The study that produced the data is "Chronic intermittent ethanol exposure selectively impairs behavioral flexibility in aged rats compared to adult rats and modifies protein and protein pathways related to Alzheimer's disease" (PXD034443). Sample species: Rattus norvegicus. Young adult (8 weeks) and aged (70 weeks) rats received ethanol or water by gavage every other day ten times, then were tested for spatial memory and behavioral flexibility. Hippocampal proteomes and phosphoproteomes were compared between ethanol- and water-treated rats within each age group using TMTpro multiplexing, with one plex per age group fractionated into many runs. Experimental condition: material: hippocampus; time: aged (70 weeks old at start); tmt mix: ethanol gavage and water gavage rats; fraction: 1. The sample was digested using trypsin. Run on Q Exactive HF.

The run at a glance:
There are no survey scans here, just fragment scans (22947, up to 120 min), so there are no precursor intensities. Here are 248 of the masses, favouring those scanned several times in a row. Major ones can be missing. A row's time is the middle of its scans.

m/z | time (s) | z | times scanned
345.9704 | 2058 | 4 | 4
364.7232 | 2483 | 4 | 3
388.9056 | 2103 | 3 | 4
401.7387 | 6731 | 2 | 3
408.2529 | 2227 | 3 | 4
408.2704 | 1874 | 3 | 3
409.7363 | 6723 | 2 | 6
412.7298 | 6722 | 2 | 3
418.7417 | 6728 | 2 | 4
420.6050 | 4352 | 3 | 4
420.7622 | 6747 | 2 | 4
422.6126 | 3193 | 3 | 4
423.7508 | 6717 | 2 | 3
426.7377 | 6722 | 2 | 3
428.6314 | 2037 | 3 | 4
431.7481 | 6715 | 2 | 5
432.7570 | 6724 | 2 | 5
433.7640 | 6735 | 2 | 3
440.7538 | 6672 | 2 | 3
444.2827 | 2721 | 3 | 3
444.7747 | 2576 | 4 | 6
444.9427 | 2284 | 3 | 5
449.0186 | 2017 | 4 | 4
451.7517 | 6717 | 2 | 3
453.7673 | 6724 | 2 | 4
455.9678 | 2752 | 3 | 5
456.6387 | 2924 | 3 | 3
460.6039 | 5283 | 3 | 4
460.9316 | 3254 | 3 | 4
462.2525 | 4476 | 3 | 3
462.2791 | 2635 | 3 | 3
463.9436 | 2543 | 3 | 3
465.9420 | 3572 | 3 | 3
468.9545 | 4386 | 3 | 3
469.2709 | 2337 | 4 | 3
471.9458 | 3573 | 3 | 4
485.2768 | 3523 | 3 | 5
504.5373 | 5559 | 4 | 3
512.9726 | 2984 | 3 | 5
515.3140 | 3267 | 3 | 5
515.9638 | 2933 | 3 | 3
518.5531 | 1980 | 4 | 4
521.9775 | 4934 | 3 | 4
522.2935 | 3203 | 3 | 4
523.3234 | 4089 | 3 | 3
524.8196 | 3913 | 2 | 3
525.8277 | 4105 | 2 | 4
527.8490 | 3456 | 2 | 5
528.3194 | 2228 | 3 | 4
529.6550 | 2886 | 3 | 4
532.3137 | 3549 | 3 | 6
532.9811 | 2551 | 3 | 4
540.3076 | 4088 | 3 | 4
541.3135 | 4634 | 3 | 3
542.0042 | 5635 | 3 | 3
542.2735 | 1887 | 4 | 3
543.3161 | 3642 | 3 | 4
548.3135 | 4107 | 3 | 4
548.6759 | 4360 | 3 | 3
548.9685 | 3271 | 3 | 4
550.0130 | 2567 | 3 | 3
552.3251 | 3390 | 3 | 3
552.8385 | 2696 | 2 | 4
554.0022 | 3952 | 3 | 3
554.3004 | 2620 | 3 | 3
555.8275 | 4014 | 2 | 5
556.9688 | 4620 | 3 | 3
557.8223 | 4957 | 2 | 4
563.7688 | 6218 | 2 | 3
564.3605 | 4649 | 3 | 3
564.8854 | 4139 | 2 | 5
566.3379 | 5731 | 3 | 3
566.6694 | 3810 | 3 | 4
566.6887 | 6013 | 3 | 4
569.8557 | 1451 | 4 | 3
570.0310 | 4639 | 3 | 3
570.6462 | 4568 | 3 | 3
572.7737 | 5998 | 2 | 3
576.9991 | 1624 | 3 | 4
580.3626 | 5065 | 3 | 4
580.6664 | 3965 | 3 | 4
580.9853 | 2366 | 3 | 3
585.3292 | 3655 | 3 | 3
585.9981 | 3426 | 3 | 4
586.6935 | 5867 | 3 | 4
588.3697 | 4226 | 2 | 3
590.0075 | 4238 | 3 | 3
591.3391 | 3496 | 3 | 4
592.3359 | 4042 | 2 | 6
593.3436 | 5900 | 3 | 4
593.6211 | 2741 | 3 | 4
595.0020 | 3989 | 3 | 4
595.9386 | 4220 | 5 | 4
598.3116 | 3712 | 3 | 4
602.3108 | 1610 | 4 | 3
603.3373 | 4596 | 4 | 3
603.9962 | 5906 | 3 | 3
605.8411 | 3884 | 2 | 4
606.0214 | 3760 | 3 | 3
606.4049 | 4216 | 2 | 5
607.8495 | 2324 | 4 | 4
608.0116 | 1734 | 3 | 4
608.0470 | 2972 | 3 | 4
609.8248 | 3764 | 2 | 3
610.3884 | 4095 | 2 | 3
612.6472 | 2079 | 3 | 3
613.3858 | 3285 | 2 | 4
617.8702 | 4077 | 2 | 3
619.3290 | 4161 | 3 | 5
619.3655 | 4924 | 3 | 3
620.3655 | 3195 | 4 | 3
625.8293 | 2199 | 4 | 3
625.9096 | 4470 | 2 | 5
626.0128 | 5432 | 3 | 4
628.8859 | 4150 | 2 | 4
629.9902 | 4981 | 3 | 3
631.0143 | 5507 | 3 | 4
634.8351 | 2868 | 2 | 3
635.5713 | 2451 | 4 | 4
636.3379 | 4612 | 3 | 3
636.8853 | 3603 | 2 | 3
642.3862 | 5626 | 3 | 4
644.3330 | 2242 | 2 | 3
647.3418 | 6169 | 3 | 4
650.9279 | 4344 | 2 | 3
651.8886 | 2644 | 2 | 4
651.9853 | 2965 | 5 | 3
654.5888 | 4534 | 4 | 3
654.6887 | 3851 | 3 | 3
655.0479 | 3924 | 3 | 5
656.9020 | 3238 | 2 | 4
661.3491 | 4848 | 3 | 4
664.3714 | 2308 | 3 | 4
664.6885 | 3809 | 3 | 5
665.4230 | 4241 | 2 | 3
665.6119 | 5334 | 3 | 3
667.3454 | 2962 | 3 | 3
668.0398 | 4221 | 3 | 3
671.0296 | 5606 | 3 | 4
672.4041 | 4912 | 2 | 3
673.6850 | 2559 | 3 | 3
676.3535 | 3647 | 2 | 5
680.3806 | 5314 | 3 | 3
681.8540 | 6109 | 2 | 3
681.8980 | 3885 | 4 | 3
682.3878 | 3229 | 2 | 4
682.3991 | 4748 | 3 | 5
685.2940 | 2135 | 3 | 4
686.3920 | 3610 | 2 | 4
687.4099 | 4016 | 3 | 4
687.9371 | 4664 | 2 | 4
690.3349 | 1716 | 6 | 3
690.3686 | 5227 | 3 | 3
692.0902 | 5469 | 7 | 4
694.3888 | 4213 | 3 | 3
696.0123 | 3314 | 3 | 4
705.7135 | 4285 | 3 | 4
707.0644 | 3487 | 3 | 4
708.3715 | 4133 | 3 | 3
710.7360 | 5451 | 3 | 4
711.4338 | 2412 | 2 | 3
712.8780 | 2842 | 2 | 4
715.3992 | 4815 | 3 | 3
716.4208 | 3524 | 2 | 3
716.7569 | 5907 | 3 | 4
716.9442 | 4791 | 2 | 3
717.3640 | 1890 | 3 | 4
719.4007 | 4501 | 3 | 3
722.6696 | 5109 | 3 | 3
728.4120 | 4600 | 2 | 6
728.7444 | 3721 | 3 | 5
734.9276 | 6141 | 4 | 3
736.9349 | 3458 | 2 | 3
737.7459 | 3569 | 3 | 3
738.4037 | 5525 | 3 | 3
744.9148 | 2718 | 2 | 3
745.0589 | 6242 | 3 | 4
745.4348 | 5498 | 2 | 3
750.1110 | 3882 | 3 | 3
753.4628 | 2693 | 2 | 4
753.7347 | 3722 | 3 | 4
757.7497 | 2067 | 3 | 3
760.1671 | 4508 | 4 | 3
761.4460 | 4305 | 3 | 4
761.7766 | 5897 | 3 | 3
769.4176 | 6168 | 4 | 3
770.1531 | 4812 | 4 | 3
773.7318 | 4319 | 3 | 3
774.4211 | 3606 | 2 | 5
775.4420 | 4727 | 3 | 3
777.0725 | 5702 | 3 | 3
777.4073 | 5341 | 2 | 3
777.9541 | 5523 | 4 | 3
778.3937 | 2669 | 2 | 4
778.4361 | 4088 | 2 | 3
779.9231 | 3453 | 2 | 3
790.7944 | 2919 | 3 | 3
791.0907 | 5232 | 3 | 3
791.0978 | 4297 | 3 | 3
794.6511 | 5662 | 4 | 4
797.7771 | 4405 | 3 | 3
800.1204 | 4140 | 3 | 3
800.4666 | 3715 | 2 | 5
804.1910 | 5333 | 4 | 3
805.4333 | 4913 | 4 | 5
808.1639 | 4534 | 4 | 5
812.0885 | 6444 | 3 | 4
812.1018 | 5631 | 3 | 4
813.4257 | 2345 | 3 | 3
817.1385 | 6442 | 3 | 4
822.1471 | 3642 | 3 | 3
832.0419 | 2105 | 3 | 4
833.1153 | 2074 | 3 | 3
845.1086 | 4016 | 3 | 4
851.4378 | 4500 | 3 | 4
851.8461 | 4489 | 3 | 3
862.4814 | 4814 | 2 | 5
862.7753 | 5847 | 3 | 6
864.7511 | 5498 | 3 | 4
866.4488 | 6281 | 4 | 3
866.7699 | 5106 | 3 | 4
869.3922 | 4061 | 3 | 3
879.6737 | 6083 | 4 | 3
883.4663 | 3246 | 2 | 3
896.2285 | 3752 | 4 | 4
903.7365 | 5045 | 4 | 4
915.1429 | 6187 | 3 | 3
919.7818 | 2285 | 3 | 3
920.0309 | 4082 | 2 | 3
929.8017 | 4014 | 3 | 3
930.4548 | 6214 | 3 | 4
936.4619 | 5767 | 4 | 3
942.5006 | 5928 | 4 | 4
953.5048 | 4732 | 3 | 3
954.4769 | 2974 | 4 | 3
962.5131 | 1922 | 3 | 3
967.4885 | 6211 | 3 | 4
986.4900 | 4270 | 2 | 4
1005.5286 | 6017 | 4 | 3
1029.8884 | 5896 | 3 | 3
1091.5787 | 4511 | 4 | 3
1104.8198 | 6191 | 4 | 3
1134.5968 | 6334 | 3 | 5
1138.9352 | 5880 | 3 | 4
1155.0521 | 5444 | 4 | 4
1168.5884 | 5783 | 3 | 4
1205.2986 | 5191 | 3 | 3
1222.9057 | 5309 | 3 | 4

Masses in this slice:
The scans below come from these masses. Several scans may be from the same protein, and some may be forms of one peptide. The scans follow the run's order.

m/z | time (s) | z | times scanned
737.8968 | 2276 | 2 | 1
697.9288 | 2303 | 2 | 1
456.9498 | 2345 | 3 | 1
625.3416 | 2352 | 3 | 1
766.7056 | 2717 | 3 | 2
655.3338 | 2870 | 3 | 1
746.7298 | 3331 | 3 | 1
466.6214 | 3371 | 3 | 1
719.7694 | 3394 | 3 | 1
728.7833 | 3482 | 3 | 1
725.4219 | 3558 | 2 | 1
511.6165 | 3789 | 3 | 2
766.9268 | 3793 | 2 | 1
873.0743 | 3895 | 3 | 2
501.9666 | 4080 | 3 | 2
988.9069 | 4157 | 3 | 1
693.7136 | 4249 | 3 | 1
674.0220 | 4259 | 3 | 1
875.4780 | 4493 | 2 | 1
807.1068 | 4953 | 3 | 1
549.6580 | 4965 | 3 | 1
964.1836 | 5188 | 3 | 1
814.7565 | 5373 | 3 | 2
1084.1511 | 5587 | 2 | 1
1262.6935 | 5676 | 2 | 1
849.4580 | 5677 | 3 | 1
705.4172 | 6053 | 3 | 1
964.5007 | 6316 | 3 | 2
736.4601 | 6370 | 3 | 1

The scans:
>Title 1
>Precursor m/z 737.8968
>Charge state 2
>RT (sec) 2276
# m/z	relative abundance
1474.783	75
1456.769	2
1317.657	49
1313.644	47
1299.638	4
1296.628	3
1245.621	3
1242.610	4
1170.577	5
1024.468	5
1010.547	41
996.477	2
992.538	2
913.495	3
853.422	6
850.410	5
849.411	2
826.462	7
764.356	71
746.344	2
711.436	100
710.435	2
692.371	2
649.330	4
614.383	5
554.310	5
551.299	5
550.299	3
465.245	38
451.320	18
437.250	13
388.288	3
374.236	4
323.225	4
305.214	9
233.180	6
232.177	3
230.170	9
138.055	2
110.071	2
Fragment ions: 305.214 = whole tag, 437.250 = a1, 451.320 = y1, 465.245 = b1, 614.383 = y2, 649.330 = b3, 711.436 = y3, 746.344 = b4-H2O, 764.356 = b4, 826.462 = y4, 913.495 = y5, 992.538 = y6-H2O, 996.477 = a6, 1010.547 = y6, 1024.468 = b6, 1474.783 = precursor
Sequence: (+304.21)-C(+57.02)PSDPYK(+304.21) (high, 99%)
Source protein: Glutamate receptor ionotropic, NMDA 2A (Grin2a, Q00959)

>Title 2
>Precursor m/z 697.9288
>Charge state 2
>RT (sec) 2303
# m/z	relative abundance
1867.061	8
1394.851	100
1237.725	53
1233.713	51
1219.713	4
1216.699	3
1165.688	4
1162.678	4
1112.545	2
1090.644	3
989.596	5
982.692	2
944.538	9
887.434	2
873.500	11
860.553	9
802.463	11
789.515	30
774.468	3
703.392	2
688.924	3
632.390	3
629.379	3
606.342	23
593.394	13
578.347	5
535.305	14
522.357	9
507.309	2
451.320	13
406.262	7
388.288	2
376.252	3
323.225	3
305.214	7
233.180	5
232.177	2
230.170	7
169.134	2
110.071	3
Fragment ions: 305.214 = whole tag, 406.262 = b1, 451.320 = y1, 507.309 = a2, 522.357 = y2, 535.305 = b2, 578.347 = a3, 593.394 = y3, 606.342 = b3, 688.924 = precursor-H2O(2+), 703.392 = b4, 774.468 = a5, 789.515 = y5, 802.463 = b5, 860.553 = y6, 873.500 = b6, 944.538 = b7, 989.596 = y7, 1394.851 = precursor
Sequence: (+304.21)-TEAPVAAK(+304.21) (high, 99%)
Source protein: Vesicle-associated membrane protein-associated protein B (Vapb, Q9Z269)

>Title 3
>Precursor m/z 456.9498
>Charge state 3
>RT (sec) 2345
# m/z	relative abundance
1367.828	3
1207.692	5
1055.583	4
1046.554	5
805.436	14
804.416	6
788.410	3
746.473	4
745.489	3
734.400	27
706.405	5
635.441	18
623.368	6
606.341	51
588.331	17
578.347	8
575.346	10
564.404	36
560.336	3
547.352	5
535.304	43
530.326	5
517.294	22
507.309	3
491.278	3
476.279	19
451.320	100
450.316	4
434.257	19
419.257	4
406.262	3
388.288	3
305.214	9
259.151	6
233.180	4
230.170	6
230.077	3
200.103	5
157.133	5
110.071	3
Fragment ions: 200.103 = int(AQ), 305.214 = whole tag, 406.262 = a1, 434.257 = b1, 451.320 = y1, 507.309 = a2, 517.294 = b2-H2O, 535.304 = b2, 564.404 = y2, 578.347 = a3, 588.331 = b3-H2O, 606.341 = b3, 635.441 = y3, 706.405 = a4, 734.400 = b4, 745.489 = y4-H2O, 746.473 = y4-NH3, 788.410 = b5-NH3, 805.436 = b5
Sequence: (+304.21)-ETAQALK(+304.21) (medium, 80%); alternatively (+304.21)-ETAQAIK(+304.21) (very low, 20%)
Mass alone cannot separate the I and L versions.
Source protein: Talin 2 (Tln2, D3ZA84)

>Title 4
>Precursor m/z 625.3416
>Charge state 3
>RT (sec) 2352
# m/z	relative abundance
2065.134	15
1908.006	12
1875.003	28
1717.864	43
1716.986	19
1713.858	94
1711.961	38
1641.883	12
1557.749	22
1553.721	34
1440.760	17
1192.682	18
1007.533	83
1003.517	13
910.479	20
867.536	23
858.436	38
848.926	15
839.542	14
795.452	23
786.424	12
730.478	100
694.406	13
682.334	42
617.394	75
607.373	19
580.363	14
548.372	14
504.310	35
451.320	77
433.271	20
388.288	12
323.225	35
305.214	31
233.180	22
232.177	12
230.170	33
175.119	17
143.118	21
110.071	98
Fragment ions: 175.119 = y1, 305.214 = whole tag, 682.334 = y5, 1192.682 = b5, 1440.760 = y9
Sequence: (+304.21)-ENPK(+304.21)DYC(+57.02)IAR (fairly high, 90%)
Source protein: Afadin (Afdn, O35889)

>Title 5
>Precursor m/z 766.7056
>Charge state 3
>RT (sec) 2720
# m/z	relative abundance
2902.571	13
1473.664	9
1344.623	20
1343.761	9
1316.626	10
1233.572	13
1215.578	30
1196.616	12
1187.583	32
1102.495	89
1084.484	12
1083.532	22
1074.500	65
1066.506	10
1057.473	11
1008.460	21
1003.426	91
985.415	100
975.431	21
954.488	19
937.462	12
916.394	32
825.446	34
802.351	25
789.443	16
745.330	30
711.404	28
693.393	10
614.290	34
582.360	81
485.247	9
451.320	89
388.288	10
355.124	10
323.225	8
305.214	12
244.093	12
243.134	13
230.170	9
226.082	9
Fragment ions: 226.082 = int(EN-H2O), 243.134 = int(IE), 244.093 = int(EN), 305.214 = whole tag, 451.320 = y1, 485.247 = b4, 582.360 = y2, 614.290 = b5, 693.393 = y3-H2O, 711.404 = y3, 745.330 = b6, 802.351 = b7, 825.446 = y4, 916.394 = b8, 937.462 = y5-NH3, 954.488 = y5, 975.431 = a9, 985.415 = b9-H2O, 1003.426 = b9, 1066.506 = y6-NH3, 1074.500 = a10, 1083.532 = y6, 1084.484 = b10-H2O, 1102.495 = b10, 1187.583 = a11, 1196.616 = y7, 1215.578 = b11, 1316.626 = a12, 1344.623 = b12, 1473.664 = b13
Sequence: NRDVEMGNSVIEENEMK(+304.21) (high, 99%)
Source protein: Excitatory amino acid transporter 1 (Slc1a3, P24942)

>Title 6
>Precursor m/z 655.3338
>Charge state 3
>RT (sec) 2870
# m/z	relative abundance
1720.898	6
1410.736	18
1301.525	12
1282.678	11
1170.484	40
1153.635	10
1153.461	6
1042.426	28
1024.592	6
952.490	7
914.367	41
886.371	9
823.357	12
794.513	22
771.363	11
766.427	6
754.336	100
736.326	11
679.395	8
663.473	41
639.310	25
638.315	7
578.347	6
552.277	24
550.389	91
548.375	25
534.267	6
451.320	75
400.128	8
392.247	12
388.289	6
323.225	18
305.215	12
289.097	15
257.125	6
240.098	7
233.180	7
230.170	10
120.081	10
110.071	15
Fragment ions: 257.125 = int(QQ), 289.097 = int(C(+57.02)Q), 305.215 = whole tag, 392.247 = b1, 451.320 = y1, 534.267 = b2-H2O, 550.389 = y2, 552.277 = b2, 639.310 = b3, 663.473 = y3, 736.326 = b4-H2O, 754.336 = b4, 794.513 = y4, 886.371 = a5, 914.367 = b5, 1042.426 = b6, 1153.461 = b7-NH3, 1170.484 = b7, 1301.525 = b8
Sequence: (+304.21)-SC(+57.02)SDC(+57.02)QQMIVK(+304.21) (high, 99%)
Source protein: Sterol regulatory element-binding protein 2 (Srebf2, Q3T1I5)

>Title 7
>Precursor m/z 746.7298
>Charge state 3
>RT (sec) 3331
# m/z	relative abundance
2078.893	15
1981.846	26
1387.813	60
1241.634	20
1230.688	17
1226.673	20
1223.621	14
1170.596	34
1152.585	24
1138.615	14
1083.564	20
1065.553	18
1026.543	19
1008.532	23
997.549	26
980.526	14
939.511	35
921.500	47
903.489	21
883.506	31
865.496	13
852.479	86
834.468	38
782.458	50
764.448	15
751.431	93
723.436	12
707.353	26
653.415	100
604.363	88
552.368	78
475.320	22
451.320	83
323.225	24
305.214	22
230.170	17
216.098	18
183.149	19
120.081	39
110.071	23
Fragment ions: 120.081 = immonium F, 216.098 = int(NT), 305.214 = whole tag, 451.320 = y1, 475.320 = b2, 552.368 = y2, 604.363 = b3, 653.415 = y3, 723.436 = a4, 751.431 = b4, 764.448 = y4-H2O, 782.458 = y4, 834.468 = b5-H2O, 852.479 = b5, 865.496 = y5-H2O, 883.506 = y5, 921.500 = b6-H2O, 939.511 = b6, 980.526 = y6-NH3, 997.549 = y6, 1008.532 = b7-H2O, 1026.543 = b7, 1065.553 = b8-H2O, 1083.564 = b8, 1152.585 = b9-H2O, 1170.596 = b9, 1223.621 = b10-H2O, 1241.634 = b10
Sequence: (+304.21)-GLEFTSSGSANTETTK(+304.21) (high, 99%)
Source protein: Non-selective voltage-gated ion channel VDAC1 (Vdac1, Q9Z2L0)

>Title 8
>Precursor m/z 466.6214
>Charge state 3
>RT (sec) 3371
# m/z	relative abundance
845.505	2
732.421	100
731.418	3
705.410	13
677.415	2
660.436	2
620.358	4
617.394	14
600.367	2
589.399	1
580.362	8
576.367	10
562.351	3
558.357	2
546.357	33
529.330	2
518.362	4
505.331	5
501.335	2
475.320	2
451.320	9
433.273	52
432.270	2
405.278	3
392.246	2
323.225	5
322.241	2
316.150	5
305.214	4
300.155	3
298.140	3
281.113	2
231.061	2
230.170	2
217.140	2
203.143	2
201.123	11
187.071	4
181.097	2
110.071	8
Fragment ions: 305.214 = whole tag, 392.246 = b1, 451.320 = y1, 505.331 = b2, 558.357 = b3-H2O, 562.351 = y2-H2O, 576.367 = b3, 580.362 = y2, 677.415 = a4, 705.410 = b4
Sequence: (+304.21)-SLAEIEK(+304.21) (medium, 80%); alternatively (+304.21)-SLAELEK(+304.21) (very low, 15%)
Mass alone cannot separate the I and L versions.
Source protein: Sodium channel protein type 10 subunit alpha (Scn10a, Q62968)

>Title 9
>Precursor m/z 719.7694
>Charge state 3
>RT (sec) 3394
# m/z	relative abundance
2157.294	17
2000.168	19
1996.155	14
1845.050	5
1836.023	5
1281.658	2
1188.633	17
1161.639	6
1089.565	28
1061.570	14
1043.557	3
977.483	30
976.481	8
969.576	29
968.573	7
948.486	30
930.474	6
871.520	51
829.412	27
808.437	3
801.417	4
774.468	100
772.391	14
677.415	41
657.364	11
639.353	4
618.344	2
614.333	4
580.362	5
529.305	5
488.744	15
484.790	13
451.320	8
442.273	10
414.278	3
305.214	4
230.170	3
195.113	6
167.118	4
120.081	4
Fragment ions: 305.214 = whole tag, 451.320 = y1, 580.362 = y2, 774.468 = b4, 2157.294 = precursor
Sequence: (+304.21)-QLEVLK(+304.21)EEEK(+304.21) (fairly high, 90%)
Source protein: Kirre like nephrin family adhesion molecule 3 (Kirrel3, A0A8I5ZQV3)

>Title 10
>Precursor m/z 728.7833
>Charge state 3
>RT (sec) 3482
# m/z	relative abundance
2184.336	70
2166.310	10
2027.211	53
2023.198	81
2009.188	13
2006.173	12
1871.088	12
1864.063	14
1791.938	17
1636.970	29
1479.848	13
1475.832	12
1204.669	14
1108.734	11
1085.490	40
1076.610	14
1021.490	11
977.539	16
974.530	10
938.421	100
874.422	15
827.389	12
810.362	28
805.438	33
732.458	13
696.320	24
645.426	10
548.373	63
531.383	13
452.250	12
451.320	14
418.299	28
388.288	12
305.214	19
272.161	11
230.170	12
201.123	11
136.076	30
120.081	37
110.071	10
Fragment ions: 305.214 = whole tag, 418.299 = b1, 451.320 = y1, 531.383 = b2, 548.373 = y2, 645.426 = b3, 732.458 = b4, 977.539 = b6, 1076.610 = b7, 1108.734 = y4, 1204.669 = b8, 1636.970 = b9, 2184.336 = precursor
Sequence: (+304.21)-LINSMNVQK(+304.21)PK(+304.21) (high, 99%)
Source protein: A-kinase anchor protein SPHKAP (Sphkap, P0C6C0)

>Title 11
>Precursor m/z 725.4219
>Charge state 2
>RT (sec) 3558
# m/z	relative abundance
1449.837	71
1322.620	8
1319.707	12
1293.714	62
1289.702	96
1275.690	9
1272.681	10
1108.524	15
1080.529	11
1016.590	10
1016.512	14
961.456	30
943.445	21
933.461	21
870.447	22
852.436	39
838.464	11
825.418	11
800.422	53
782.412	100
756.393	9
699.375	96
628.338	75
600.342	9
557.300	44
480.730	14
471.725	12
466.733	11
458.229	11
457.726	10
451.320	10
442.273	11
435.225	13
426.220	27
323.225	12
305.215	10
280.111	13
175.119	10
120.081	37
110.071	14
Fragment ions: 175.119 = y1, 305.215 = whole tag, 838.464 = b4, 1016.590 = y8, 1449.837 = precursor
Sequence: (+304.21)-EYIQPVQLR (fairly high, 90%)
Source protein: Son of sevenless homolog 1 (Drosophila) (Sos1, A6H9Q3)

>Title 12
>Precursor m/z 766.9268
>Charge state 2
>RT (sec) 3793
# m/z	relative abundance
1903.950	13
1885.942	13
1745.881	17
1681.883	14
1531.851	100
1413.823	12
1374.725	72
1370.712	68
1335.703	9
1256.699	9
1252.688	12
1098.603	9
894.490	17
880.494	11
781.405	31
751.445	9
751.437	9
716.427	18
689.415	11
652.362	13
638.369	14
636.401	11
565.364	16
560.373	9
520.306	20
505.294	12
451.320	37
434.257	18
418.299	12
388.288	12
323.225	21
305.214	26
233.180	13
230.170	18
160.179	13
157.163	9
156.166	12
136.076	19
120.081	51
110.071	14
Fragment ions: 120.081 = immonium F, 305.214 = whole tag, 434.257 = b1, 451.320 = y1, 565.364 = y2, 652.362 = b3, 751.445 = y3, 781.405 = b4, 880.494 = y4, 1098.603 = y6, 1531.851 = precursor
Sequence: (+304.21)-EFAEWNK(+304.21) as its M+1 isotope (fairly high, 85%); alternatively another sequence or form (very low, 15%)

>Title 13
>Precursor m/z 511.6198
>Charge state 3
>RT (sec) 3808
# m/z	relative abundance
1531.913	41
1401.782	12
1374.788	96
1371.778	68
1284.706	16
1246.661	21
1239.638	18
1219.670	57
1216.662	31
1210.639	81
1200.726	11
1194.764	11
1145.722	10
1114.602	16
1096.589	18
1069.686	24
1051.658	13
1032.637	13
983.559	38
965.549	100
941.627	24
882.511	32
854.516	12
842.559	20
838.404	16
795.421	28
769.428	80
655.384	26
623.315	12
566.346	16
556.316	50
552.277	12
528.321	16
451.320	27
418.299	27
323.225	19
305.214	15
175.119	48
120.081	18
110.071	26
Fragment ions: 120.081 = immonium F, 305.214 = whole tag, 418.299 = b1, 451.320 = y1, 566.346 = y2, 795.421 = b4
Sequence: (+304.21)-LFDDATDK(+304.21) (fairly high, 90%)
Source protein: ARFGEF family member 3 (Arfgef3, A0A8I5ZMK5)

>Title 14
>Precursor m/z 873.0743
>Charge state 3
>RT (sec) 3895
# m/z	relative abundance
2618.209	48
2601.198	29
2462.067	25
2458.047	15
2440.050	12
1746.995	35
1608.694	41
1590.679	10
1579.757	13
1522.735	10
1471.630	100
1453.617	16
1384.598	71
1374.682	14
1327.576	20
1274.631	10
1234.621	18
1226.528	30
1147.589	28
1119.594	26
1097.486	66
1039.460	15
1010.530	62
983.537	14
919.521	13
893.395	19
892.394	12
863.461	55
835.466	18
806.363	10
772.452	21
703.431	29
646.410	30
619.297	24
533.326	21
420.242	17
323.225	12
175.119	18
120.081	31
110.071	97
Fragment ions: 110.071 = immonium H, 120.081 = immonium F, 175.119 = y1, 420.242 = b1, 533.326 = b2, 619.297 = y5, 646.410 = b3, 703.431 = b4, 835.466 = a5, 863.461 = b5, 892.394 = y8, 1010.530 = b6, 1039.460 = y9, 1119.594 = a7, 1147.589 = b7, 1234.621 = b8, 1374.682 = b10-H2O
Sequence: (+304.21)-DLLGC(+57.02)FHSGTEGFSGEGC(+57.02)QVR (high, 99%)
Source protein: ARFGEF family member 3 (Arfgef3, A0A8I5ZMK5)

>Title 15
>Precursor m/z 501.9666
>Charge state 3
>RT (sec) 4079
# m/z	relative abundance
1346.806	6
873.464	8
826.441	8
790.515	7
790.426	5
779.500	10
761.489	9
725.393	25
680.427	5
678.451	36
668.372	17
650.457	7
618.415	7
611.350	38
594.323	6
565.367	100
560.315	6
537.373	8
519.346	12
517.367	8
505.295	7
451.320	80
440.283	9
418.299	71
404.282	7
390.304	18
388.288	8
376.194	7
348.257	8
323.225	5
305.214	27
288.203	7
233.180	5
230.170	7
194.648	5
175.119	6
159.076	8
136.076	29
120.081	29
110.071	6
Fragment ions: 120.081 = immonium F, 159.076 = int(TG), 305.214 = whole tag, 390.304 = a1, 418.299 = b1, 451.320 = y1, 537.373 = a2, 565.367 = b2, 594.323 = y2-NH3, 611.350 = y2, 650.457 = a3, 668.372 = y3, 678.451 = b3, 725.393 = y4, 761.489 = b4-H2O, 779.500 = b4, 826.441 = y5
Sequence: (+304.21)-IFLTGGC(+57.02)K(+304.21) (high, 99%)
Source protein: Kelch repeat and BTB (POZ) domain containing 3 (Predicted), isoform CRA_a (Kbtbd3, A6KQJ4)

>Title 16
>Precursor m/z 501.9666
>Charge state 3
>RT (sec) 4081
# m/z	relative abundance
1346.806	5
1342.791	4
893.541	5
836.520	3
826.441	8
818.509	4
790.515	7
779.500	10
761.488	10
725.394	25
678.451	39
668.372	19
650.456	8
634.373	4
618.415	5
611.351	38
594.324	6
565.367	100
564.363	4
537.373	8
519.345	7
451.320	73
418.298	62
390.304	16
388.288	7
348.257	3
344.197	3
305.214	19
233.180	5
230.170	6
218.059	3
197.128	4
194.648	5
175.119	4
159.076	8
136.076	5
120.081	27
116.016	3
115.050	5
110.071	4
Same precursor as scan 15 and at about the same time. Recurring here: that scan's b2, b3, b4, y1, y2, y3, y4 and y5.
Fragment ions: 115.050 = int(GG), 120.081 = immonium F, 159.076 = int(TG), 218.059 = int(GC(+57.02)), 305.214 = whole tag, 390.304 = a1, 418.298 = b1, 451.320 = y1, 537.373 = a2, 565.367 = b2, 594.324 = y2-NH3, 611.351 = y2, 650.456 = a3, 668.372 = y3, 678.451 = b3, 725.394 = y4, 761.488 = b4-H2O, 779.500 = b4, 818.509 = b5-H2O, 826.441 = y5, 836.520 = b5, 893.541 = b6
Sequence: (+304.21)-IFLTGGC(+57.02)K(+304.21) (high, 99%)
Source protein: Kelch repeat and BTB (POZ) domain containing 3 (Predicted), isoform CRA_a (Kbtbd3, A6KQJ4)

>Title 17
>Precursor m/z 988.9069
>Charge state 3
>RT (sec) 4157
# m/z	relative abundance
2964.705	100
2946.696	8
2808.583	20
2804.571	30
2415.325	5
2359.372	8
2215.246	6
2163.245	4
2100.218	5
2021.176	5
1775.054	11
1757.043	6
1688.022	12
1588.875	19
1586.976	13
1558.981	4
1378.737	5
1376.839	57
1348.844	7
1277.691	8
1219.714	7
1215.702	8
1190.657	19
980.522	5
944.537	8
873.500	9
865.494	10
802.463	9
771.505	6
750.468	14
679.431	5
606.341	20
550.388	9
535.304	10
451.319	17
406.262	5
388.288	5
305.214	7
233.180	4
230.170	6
Against scan 2, this peptide measures about 1569.86 Da heavier. Recurring here: that scan's b1, b2, b3, b5, b6, b7 and y1. Shifted by that mass: that scan's y3 to 2163.245 (y15 here), y5 to 2359.372 (y17 here).
Fragment ions: 305.214 = whole tag, 406.262 = b1, 451.319 = y1, 535.304 = b2, 550.388 = y2, 606.341 = b3, 679.431 = y3, 750.468 = y4, 771.505 = int(PVAAK(+304.21)), 802.463 = b5, 865.494 = y5, 873.500 = b6, 944.537 = b7, 980.522 = y6, 1190.657 = y8, 1215.702 = y18(2+), 1277.691 = y9, 1348.844 = a8, 1376.839 = b8, 1378.737 = y10, 1558.981 = a10, 1586.976 = b10, 1588.875 = y12, 1688.022 = b11, 1757.043 = b12-H2O, 1775.054 = b12, 2021.176 = y13, 2100.218 = b15, 2163.245 = y15, 2215.246 = b16, 2359.372 = y17, 2415.325 = b18, 2964.705 = precursor
Sequence: (+304.21)-TEAPVAAK(+304.21)PLTSPLDDAEVK(+304.21) (high, 99%)
Source protein: Vesicle-associated membrane protein-associated protein B (Vapb, Q9Z269)

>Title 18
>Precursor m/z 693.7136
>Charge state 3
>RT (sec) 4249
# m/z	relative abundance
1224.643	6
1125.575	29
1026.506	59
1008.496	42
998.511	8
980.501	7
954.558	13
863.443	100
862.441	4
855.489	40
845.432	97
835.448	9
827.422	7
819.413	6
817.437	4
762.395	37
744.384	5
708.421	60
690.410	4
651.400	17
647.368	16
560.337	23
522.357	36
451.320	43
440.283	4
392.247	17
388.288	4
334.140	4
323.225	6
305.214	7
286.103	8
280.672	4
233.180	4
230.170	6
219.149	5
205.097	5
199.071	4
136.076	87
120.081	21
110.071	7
Fragment ions: 120.081 = immonium F, 136.076 = immonium Y, 205.097 = int(FG), 305.214 = whole tag, 334.140 = int(FGE), 392.247 = b1, 451.320 = y1, 522.357 = y2, 560.337 = b3, 647.368 = b4, 651.400 = y3, 690.410 = y4-H2O, 708.421 = y4, 744.384 = b5-H2O, 762.395 = b5, 835.448 = y13-H2O(2+), 845.432 = b6-H2O, 855.489 = y5, 863.443 = b6, 954.558 = y6, 998.511 = a7, 1008.496 = b7-H2O, 1026.506 = b7, 1125.575 = b8, 1224.643 = b9
Sequence: (+304.21)-SPASDTYVVFGEAK(+304.21) (high, 99%)
Source protein: NAC alpha domain containing (Nacad, A0ABK0L8A8)

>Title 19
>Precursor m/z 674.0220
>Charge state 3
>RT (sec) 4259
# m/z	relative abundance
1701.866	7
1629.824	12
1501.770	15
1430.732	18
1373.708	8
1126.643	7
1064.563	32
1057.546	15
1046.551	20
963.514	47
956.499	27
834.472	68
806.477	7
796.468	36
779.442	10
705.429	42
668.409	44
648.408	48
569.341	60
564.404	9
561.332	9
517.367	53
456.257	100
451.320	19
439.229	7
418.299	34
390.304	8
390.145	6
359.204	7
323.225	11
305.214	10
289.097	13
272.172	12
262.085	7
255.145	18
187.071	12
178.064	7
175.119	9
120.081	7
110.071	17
Fragment ions: 175.119 = y1, 187.071 = int(GE), 255.145 = y2-NH3, 262.085 = int(TC(+57.02)), 272.172 = y2, 289.097 = int(C(+57.02)Q), 305.214 = whole tag, 359.204 = y3, 390.145 = int(TC(+57.02)Q), 390.304 = a1, 418.299 = b1, 439.229 = y4-NH3, 456.257 = y4, 517.367 = b2, 569.341 = y5, 648.408 = b3, 668.409 = y6, 705.429 = b4, 779.442 = y7-NH3, 796.468 = y7, 806.477 = a5, 834.472 = b5, 956.499 = y8, 963.514 = b6, 1046.551 = b7-H2O, 1057.546 = y9, 1064.563 = b7
Sequence: (+304.21)-IVMGEETC(+57.02)QVLPSPR (high, 99%)
Source protein: NAC alpha domain containing (Nacad, A0ABK0L8A8)

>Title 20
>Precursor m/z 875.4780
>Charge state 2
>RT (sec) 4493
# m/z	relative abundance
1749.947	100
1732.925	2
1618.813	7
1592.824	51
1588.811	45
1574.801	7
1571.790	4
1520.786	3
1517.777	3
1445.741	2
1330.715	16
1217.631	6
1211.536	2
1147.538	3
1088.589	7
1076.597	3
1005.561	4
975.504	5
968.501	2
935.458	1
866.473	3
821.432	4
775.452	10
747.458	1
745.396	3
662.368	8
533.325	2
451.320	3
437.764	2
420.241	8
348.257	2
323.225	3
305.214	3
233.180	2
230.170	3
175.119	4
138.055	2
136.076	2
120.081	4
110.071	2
Fragment ions: 175.119 = y1, 305.214 = whole tag, 420.241 = b1, 533.325 = b2, 662.368 = b3, 745.396 = y7, 747.458 = a4, 775.452 = b4, 866.473 = precursor-H2O(2+), 975.504 = y9, 1005.561 = b6, 1076.597 = b7, 1088.589 = y10, 1217.631 = y11, 1330.715 = y12, 1749.947 = precursor
Sequence: (+304.21)-DIELVMAQANVSR (high, 99%)
Source protein: NAC alpha domain containing (Nacad, A0ABK0L8A8)

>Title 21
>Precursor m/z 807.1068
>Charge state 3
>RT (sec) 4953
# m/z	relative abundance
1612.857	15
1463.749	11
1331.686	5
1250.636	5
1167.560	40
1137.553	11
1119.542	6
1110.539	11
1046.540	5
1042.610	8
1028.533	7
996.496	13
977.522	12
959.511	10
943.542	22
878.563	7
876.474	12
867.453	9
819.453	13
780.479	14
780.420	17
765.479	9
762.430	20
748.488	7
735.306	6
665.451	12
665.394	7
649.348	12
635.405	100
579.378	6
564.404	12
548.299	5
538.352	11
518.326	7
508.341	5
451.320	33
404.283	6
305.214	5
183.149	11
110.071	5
Fragment ions: 305.214 = whole tag, 404.283 = b1, 451.320 = y1, 518.326 = b2, 564.404 = y2, 665.394 = b3, 665.451 = y3, 780.420 = b4, 780.479 = y4, 867.453 = b5, 943.542 = y5, 996.496 = b6, 1042.610 = y6, 1110.539 = b7, 1167.560 = b8
Sequence: (+304.21)-VNFDSENGPIVYDTLK(+304.21) (high, 99%)
Source protein: Protein tyrosine phosphatase domain-containing protein 1 (Ptpdc1, A6J6Y8)

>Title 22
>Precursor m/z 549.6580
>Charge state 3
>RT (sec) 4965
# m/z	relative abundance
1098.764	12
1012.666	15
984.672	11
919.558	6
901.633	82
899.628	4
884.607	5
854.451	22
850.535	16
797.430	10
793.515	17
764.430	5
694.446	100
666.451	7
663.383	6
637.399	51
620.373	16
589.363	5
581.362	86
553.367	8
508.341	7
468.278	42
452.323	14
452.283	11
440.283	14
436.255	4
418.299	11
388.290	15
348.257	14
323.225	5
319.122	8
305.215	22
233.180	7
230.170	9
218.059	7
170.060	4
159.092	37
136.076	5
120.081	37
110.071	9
Fragment ions: 136.076 = immonium Y, 159.092 = immonium W, 218.059 = int(GC(+57.02)), 305.215 = whole tag, 440.283 = a1, 468.278 = b1, 553.367 = a2, 581.362 = b2, 620.373 = y2-NH3, 637.399 = y2, 666.451 = a3, 694.446 = b3, 793.515 = b4, 797.430 = y3, 850.535 = b5, 854.451 = y4
Sequence: (+304.21)-YILVGC(+57.02)WK(+304.21) (high, 99%)
Source protein: ARFGEF family member 3 (Arfgef3, A0A8I5ZMK5)

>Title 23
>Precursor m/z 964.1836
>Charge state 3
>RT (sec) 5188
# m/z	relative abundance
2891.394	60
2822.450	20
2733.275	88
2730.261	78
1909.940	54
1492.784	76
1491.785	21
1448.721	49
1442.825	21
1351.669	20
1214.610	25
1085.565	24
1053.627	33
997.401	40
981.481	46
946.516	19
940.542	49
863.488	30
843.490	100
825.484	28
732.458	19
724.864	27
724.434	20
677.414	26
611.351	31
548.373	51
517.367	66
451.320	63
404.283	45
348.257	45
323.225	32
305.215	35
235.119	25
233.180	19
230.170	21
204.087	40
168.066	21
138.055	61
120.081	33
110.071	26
Fragment ions: 110.071 = immonium H, 120.081 = immonium F, 235.119 = int(PH), 305.215 = whole tag, 404.283 = b1, 451.320 = y1, 517.367 = b2, 611.351 = y2, 724.434 = y3, 724.864 = y9(2+), 825.484 = y4, 843.490 = b5, 940.542 = b6, 1053.627 = b7, 1085.565 = y6, 1214.610 = y7, 1351.669 = y8, 1442.825 = b10, 1448.721 = y9
Sequence: (+304.21)-VLPNDPLFLEPHEEMTLC(+57.02)K(+304.21) (high, 99%)
Source protein: Cyclin-H (Ccnh, Q9R1A0)

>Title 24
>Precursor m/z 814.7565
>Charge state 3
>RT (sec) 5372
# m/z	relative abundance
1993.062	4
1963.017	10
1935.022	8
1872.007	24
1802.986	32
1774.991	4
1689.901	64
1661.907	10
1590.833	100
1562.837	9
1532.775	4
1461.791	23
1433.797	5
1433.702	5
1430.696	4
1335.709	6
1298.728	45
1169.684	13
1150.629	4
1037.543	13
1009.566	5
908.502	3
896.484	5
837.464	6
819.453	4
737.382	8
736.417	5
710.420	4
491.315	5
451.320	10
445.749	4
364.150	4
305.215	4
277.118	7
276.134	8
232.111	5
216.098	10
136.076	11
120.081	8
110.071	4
Fragment ions: 120.081 = immonium F, 136.076 = immonium Y, 216.098 = int(SQ), 276.134 = y2-H2O, 277.118 = y2-NH3, 305.215 = whole tag, 364.150 = y3-NH3, 491.315 = b2, 737.382 = b4, 1169.684 = b5, 1298.728 = b6, 1433.797 = a7, 1461.791 = b7, 1562.837 = a8, 1590.833 = b8, 1661.907 = a9, 1689.901 = b9, 1774.991 = a10, 1802.986 = b10, 1935.022 = a11, 1963.017 = b11
Sequence: (+304.21)-SVMDK(+304.21)EYEVLC(+57.02)VSQF (high, 99%)
Source protein: D-aminoacyl-tRNA deacylase (Dtd1, B0K014)

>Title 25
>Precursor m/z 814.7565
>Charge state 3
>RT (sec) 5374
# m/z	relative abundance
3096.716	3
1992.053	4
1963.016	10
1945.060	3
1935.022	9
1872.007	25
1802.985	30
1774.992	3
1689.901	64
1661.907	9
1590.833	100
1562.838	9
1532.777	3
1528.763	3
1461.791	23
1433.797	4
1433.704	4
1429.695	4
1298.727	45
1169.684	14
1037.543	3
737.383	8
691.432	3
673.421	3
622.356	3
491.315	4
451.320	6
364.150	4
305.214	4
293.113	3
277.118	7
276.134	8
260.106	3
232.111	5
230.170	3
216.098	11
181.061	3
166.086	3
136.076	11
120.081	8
The same precursor as scan 24 and at about the same time. Shared peaks include that scan's b4, b5, b6, b7, b8, b9, b10 and b11.
Fragment ions: 120.081 = immonium F, 136.076 = immonium Y, 166.086 = y1, 216.098 = int(SQ), 232.111 = int(C(+57.02)V-CO), 260.106 = int(C(+57.02)V), 276.134 = y2-H2O, 277.118 = y2-NH3, 293.113 = int(EY), 305.214 = whole tag, 364.150 = y3-NH3, 491.315 = b2, 622.356 = b3, 737.383 = b4, 1169.684 = b5, 1298.727 = b6, 1433.797 = a7, 1461.791 = b7, 1562.838 = a8, 1590.833 = b8, 1661.907 = a9, 1689.901 = b9, 1774.992 = a10, 1802.985 = b10, 1935.022 = a11, 1963.016 = b11
Sequence: (+304.21)-SVMDK(+304.21)EYEVLC(+57.02)VSQF (high, 99%)
Source protein: D-aminoacyl-tRNA deacylase (Dtd1, B0K014)

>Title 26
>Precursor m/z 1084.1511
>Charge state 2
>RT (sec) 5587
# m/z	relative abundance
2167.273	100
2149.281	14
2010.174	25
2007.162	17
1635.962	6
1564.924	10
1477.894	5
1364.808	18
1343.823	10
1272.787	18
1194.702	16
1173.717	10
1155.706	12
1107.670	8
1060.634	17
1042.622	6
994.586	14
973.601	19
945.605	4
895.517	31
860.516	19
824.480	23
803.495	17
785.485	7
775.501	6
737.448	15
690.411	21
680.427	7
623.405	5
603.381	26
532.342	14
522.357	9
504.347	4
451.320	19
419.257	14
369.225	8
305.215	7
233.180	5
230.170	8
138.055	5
Fragment ions: 305.215 = whole tag, 419.257 = b1, 451.320 = y1, 504.347 = a2, 522.357 = y2, 532.342 = b2, 603.381 = b3, 623.405 = y3, 680.427 = y4, 690.411 = b4, 737.448 = y5, 775.501 = a5, 785.485 = b5-H2O, 803.495 = b5, 824.480 = y6, 860.516 = b6, 895.517 = y7, 945.605 = a7, 973.601 = b7, 994.586 = y8, 1042.622 = b8-H2O, 1060.634 = b8, 1107.670 = y9, 1155.706 = b9-H2O, 1173.717 = b9, 1194.702 = y10, 1272.787 = b10, 1343.823 = b11, 1364.808 = y12, 1477.894 = y13, 1564.924 = y14, 1635.962 = y15
Sequence: (+304.21)-NLASLGLSLVASGGTAK(+304.21) (high, 99%)
Source protein: Bifunctional purine biosynthesis protein ATIC (Atic, O35567)

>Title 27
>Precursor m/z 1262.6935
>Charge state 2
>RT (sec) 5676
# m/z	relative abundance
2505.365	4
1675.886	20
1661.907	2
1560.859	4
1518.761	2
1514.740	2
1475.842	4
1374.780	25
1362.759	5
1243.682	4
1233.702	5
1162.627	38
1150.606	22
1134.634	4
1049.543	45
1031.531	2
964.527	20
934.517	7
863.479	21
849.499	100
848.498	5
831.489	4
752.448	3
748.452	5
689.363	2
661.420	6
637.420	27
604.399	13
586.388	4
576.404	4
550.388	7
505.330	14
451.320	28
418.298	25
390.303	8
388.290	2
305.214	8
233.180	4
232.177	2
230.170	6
Fragment ions: 305.214 = whole tag, 390.303 = a1, 418.298 = b1, 451.320 = y1, 505.330 = b2, 550.388 = y2, 576.404 = a3, 586.388 = b3-H2O, 604.399 = b3, 637.420 = y3, 661.420 = b4, 748.452 = b5, 752.448 = y4, 831.489 = y5-H2O, 849.499 = y5, 863.479 = b6, 934.517 = b7, 964.527 = y6, 1031.531 = b8-H2O, 1049.543 = b8, 1134.634 = a9, 1150.606 = y7, 1162.627 = b9, 1243.682 = b10-H2O, 1362.759 = y9, 1374.780 = b11, 1475.842 = y10, 1560.859 = b12, 1661.907 = y12, 1675.886 = b13
Sequence: (+304.21)-ISVGSDADLVIWDPDSVK(+304.21) (high, 99%)
Source protein: Dihydropyrimidinase-related protein 2 (Dpysl2, P47942)

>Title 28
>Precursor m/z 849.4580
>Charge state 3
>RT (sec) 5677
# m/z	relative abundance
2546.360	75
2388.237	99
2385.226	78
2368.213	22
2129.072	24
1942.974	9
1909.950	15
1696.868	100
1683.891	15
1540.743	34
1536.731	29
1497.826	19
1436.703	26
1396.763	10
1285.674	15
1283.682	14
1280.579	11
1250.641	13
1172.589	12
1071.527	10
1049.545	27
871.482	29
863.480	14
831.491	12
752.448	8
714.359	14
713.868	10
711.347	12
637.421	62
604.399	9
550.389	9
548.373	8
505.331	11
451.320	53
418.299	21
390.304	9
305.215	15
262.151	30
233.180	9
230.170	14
Relative to scan 27, this peptide measures about 21.98 Da heavier. The peaks in common include scan 27's b1, b2, b3, b6, b8, y1, y2 and y3. Moved by the same mass: scan 27's y5 to 871.482, y7 to 1172.589, y10 to 1497.826, y12 to 1683.891.
Fragment ions: 305.215 = whole tag, 390.304 = a1, 418.299 = b1, 451.320 = y1, 505.331 = b2, 550.389 = y2, 604.399 = b3, 637.421 = y3, 863.480 = b6, 871.482 = y5, 1049.545 = b8, 1172.589 = y7, 1285.674 = y8, 1497.826 = y10, 1683.891 = y12, 1909.950 = b15, 1942.974 = y15, 2129.072 = y17, 2546.360 = precursor
Sequence: (+304.21)-ISVGSDADLVIWDPDSVK(+304.21) with a sodium ion in place of a proton (+21.982 Da) (unlocalised) (fairly high, 90%)
Source protein: Dihydropyrimidinase-related protein 2 (Dpysl2, P47942)

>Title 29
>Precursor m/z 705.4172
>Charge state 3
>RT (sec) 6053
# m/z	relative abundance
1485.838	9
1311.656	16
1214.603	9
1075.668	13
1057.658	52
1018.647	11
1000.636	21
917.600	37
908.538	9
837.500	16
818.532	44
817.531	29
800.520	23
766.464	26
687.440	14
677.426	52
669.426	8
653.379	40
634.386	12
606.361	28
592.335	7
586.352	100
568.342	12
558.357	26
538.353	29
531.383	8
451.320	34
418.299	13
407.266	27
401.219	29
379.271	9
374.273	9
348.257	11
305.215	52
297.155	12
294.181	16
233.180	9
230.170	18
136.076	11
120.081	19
Fragment ions: 305.215 = whole tag, 418.299 = b1, 451.320 = y1, 531.383 = b2, 538.353 = y2, 653.379 = y3, 687.440 = b4-H2O, 766.464 = y4, 800.520 = b5-H2O, 818.532 = b5, 837.500 = y5, 908.538 = y6, 917.600 = b6, 1000.636 = b7-H2O, 1018.647 = b7, 1057.658 = b8-H2O, 1075.668 = b8
Sequence: (+304.21)-IISSLVTGMAALDSK(+304.21) (high, 99%)
Source protein: Excitatory amino acid transporter 1 (Slc1a3, P24942)

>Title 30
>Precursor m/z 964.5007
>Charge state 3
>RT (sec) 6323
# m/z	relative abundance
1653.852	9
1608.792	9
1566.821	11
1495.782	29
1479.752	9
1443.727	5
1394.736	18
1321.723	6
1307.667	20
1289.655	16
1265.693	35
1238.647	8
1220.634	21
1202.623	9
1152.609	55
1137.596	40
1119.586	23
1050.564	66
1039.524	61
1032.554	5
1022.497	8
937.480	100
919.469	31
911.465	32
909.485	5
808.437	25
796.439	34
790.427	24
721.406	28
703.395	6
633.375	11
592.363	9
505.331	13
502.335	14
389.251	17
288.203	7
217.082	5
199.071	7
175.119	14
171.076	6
Fragment ions: 175.119 = y1, 199.071 = int(SE-H2O), 217.082 = int(SE), 288.203 = y2, 389.251 = y3, 502.335 = y4, 505.331 = b2, 592.363 = b3, 633.375 = y5, 703.395 = b4-H2O, 721.406 = b4, 790.427 = b5-H2O, 796.439 = y6, 808.437 = b5, 909.485 = a6, 911.465 = y7, 919.469 = b6-H2O, 937.480 = b6, 1022.497 = y8-NH3, 1032.554 = b7-H2O, 1039.524 = y8, 1050.564 = b7, 1119.586 = b8-H2O, 1137.596 = b8, 1152.609 = y9, 1220.634 = b9-H2O, 1238.647 = b9, 1265.693 = y10, 1307.667 = b10-H2O, 1394.736 = y11, 1479.752 = b12-H2O, 1495.782 = y12, 1566.821 = y13, 1608.792 = b13-H2O, 1653.852 = y14
Sequence: (+304.21)-TVSESELSTSATELLQDYMLTLR (high, 99%)
Source protein: CCM2 scaffold protein (Ccm2, A0A8I5ZT10)

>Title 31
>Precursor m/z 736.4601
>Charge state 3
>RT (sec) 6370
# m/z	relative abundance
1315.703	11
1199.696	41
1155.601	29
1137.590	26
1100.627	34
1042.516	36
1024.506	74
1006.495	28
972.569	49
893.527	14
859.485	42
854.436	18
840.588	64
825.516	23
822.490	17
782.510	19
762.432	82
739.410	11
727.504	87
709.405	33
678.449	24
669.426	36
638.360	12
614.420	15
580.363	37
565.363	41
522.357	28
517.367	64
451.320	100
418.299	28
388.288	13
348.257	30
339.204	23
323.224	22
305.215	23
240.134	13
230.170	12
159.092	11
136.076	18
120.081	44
Fragment ions: 120.081 = immonium F, 305.215 = whole tag, 339.204 = int(PIQ), 418.299 = b1, 451.320 = y1, 522.357 = y2, 669.426 = y3, 762.432 = b4, 782.510 = y4, 859.485 = b5, 972.569 = b6, 1100.627 = b7, 1199.696 = b8
Sequence: (+304.21)-LTQDPIQVLLIFAK(+304.21) (high, 99%)
Source protein: Phosphodiesterase (Pde8b, A0A8I5ZTX5)

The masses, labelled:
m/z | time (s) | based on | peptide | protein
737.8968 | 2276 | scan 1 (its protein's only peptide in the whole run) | (+304.21)-C(+57.02)PSDPYK(+304.21) | Grin2a (rests on one peptide)
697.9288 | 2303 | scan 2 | (+304.21)-TEAPVAAK(+304.21) | Vapb
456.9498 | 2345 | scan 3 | (+304.21)-ETAQALK(+304.21) (I or L uncertain) | Tln2
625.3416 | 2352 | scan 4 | (+304.21)-ENPK(+304.21)DYC(+57.02)IAR | Afdn
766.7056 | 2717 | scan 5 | NRDVEMGNSVIEENEMK(+304.21) | Slc1a3
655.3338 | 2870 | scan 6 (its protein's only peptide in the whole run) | (+304.21)-SC(+57.02)SDC(+57.02)QQMIVK(+304.21) | Srebf2 (rests on one peptide)
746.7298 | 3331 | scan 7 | (+304.21)-GLEFTSSGSANTETTK(+304.21) | Vdac1
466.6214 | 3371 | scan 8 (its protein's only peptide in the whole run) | (+304.21)-SLAEIEK(+304.21) (I or L uncertain) | Scn10a (rests on one peptide)
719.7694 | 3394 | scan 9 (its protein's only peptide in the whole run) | (+304.21)-QLEVLK(+304.21)EEEK(+304.21) | Kirrel3 (rests on one peptide)
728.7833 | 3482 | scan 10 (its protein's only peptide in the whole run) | (+304.21)-LINSMNVQK(+304.21)PK(+304.21) | Sphkap (rests on one peptide)
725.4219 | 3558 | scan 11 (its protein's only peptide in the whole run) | (+304.21)-EYIQPVQLR | Sos1 (rests on one peptide)
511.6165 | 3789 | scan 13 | (+304.21)-LFDDATDK(+304.21) | Arfgef3
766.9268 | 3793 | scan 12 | (+304.21)-EFAEWNK(+304.21) as its M+1 isotope | -
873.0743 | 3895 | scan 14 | (+304.21)-DLLGC(+57.02)FHSGTEGFSGEGC(+57.02)QVR | Arfgef3
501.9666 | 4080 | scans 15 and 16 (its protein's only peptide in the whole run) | (+304.21)-IFLTGGC(+57.02)K(+304.21) | Kbtbd3 (rests on one peptide)
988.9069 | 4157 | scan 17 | (+304.21)-TEAPVAAK(+304.21)PLTSPLDDAEVK(+304.21) | Vapb
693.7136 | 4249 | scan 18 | (+304.21)-SPASDTYVVFGEAK(+304.21) | Nacad
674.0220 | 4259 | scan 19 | (+304.21)-IVMGEETC(+57.02)QVLPSPR | Nacad
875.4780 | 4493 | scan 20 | (+304.21)-DIELVMAQANVSR | Nacad
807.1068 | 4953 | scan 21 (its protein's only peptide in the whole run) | (+304.21)-VNFDSENGPIVYDTLK(+304.21) | Ptpdc1 (rests on one peptide)
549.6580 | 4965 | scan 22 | (+304.21)-YILVGC(+57.02)WK(+304.21) | Arfgef3
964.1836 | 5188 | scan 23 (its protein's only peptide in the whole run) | (+304.21)-VLPNDPLFLEPHEEMTLC(+57.02)K(+304.21) | Ccnh (rests on one peptide)
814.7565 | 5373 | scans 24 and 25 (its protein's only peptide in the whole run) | (+304.21)-SVMDK(+304.21)EYEVLC(+57.02)VSQF | Dtd1 (rests on one peptide)
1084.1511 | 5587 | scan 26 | (+304.21)-NLASLGLSLVASGGTAK(+304.21) | Atic
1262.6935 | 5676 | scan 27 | (+304.21)-ISVGSDADLVIWDPDSVK(+304.21) | Dpysl2
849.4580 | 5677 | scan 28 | (+304.21)-ISVGSDADLVIWDPDSVK(+304.21) with a sodium ion in place of a proton (+21.982 Da); the site is not settled | Dpysl2
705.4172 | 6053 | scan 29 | (+304.21)-IISSLVTGMAALDSK(+304.21) | Slc1a3
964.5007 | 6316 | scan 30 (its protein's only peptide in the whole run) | (+304.21)-TVSESELSTSATELLQDYMLTLR | Ccm2 (rests on one peptide)
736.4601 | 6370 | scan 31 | (+304.21)-LTQDPIQVLLIFAK(+304.21) | Pde8b

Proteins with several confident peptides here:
- Scans 2 and 17: 2 peptides of Vesicle-associated membrane protein-associated protein B (Vapb, Q9Z269). These scans cover residues 148-167 of its 243 residues.
- Scans 5 and 29: 2 peptides of Excitatory amino acid transporter 1 (Slc1a3, P24942). These scans cover residues 100-114 and 504-520 of its 543 residues.
- Scans 13, 14 and 22: 3 peptides of ARFGEF family member 3 (Arfgef3, A0A8I5ZMK5). These scans cover residues 859-866, 1120-1127 and 1620-1640 of its 2171 residues.
- Scans 18, 19 and 20: 3 peptides of NAC alpha domain containing (Nacad, A0ABK0L8A8). These scans cover residues 172-186, 1564-1577 and 1635-1647 of its 1670 residues.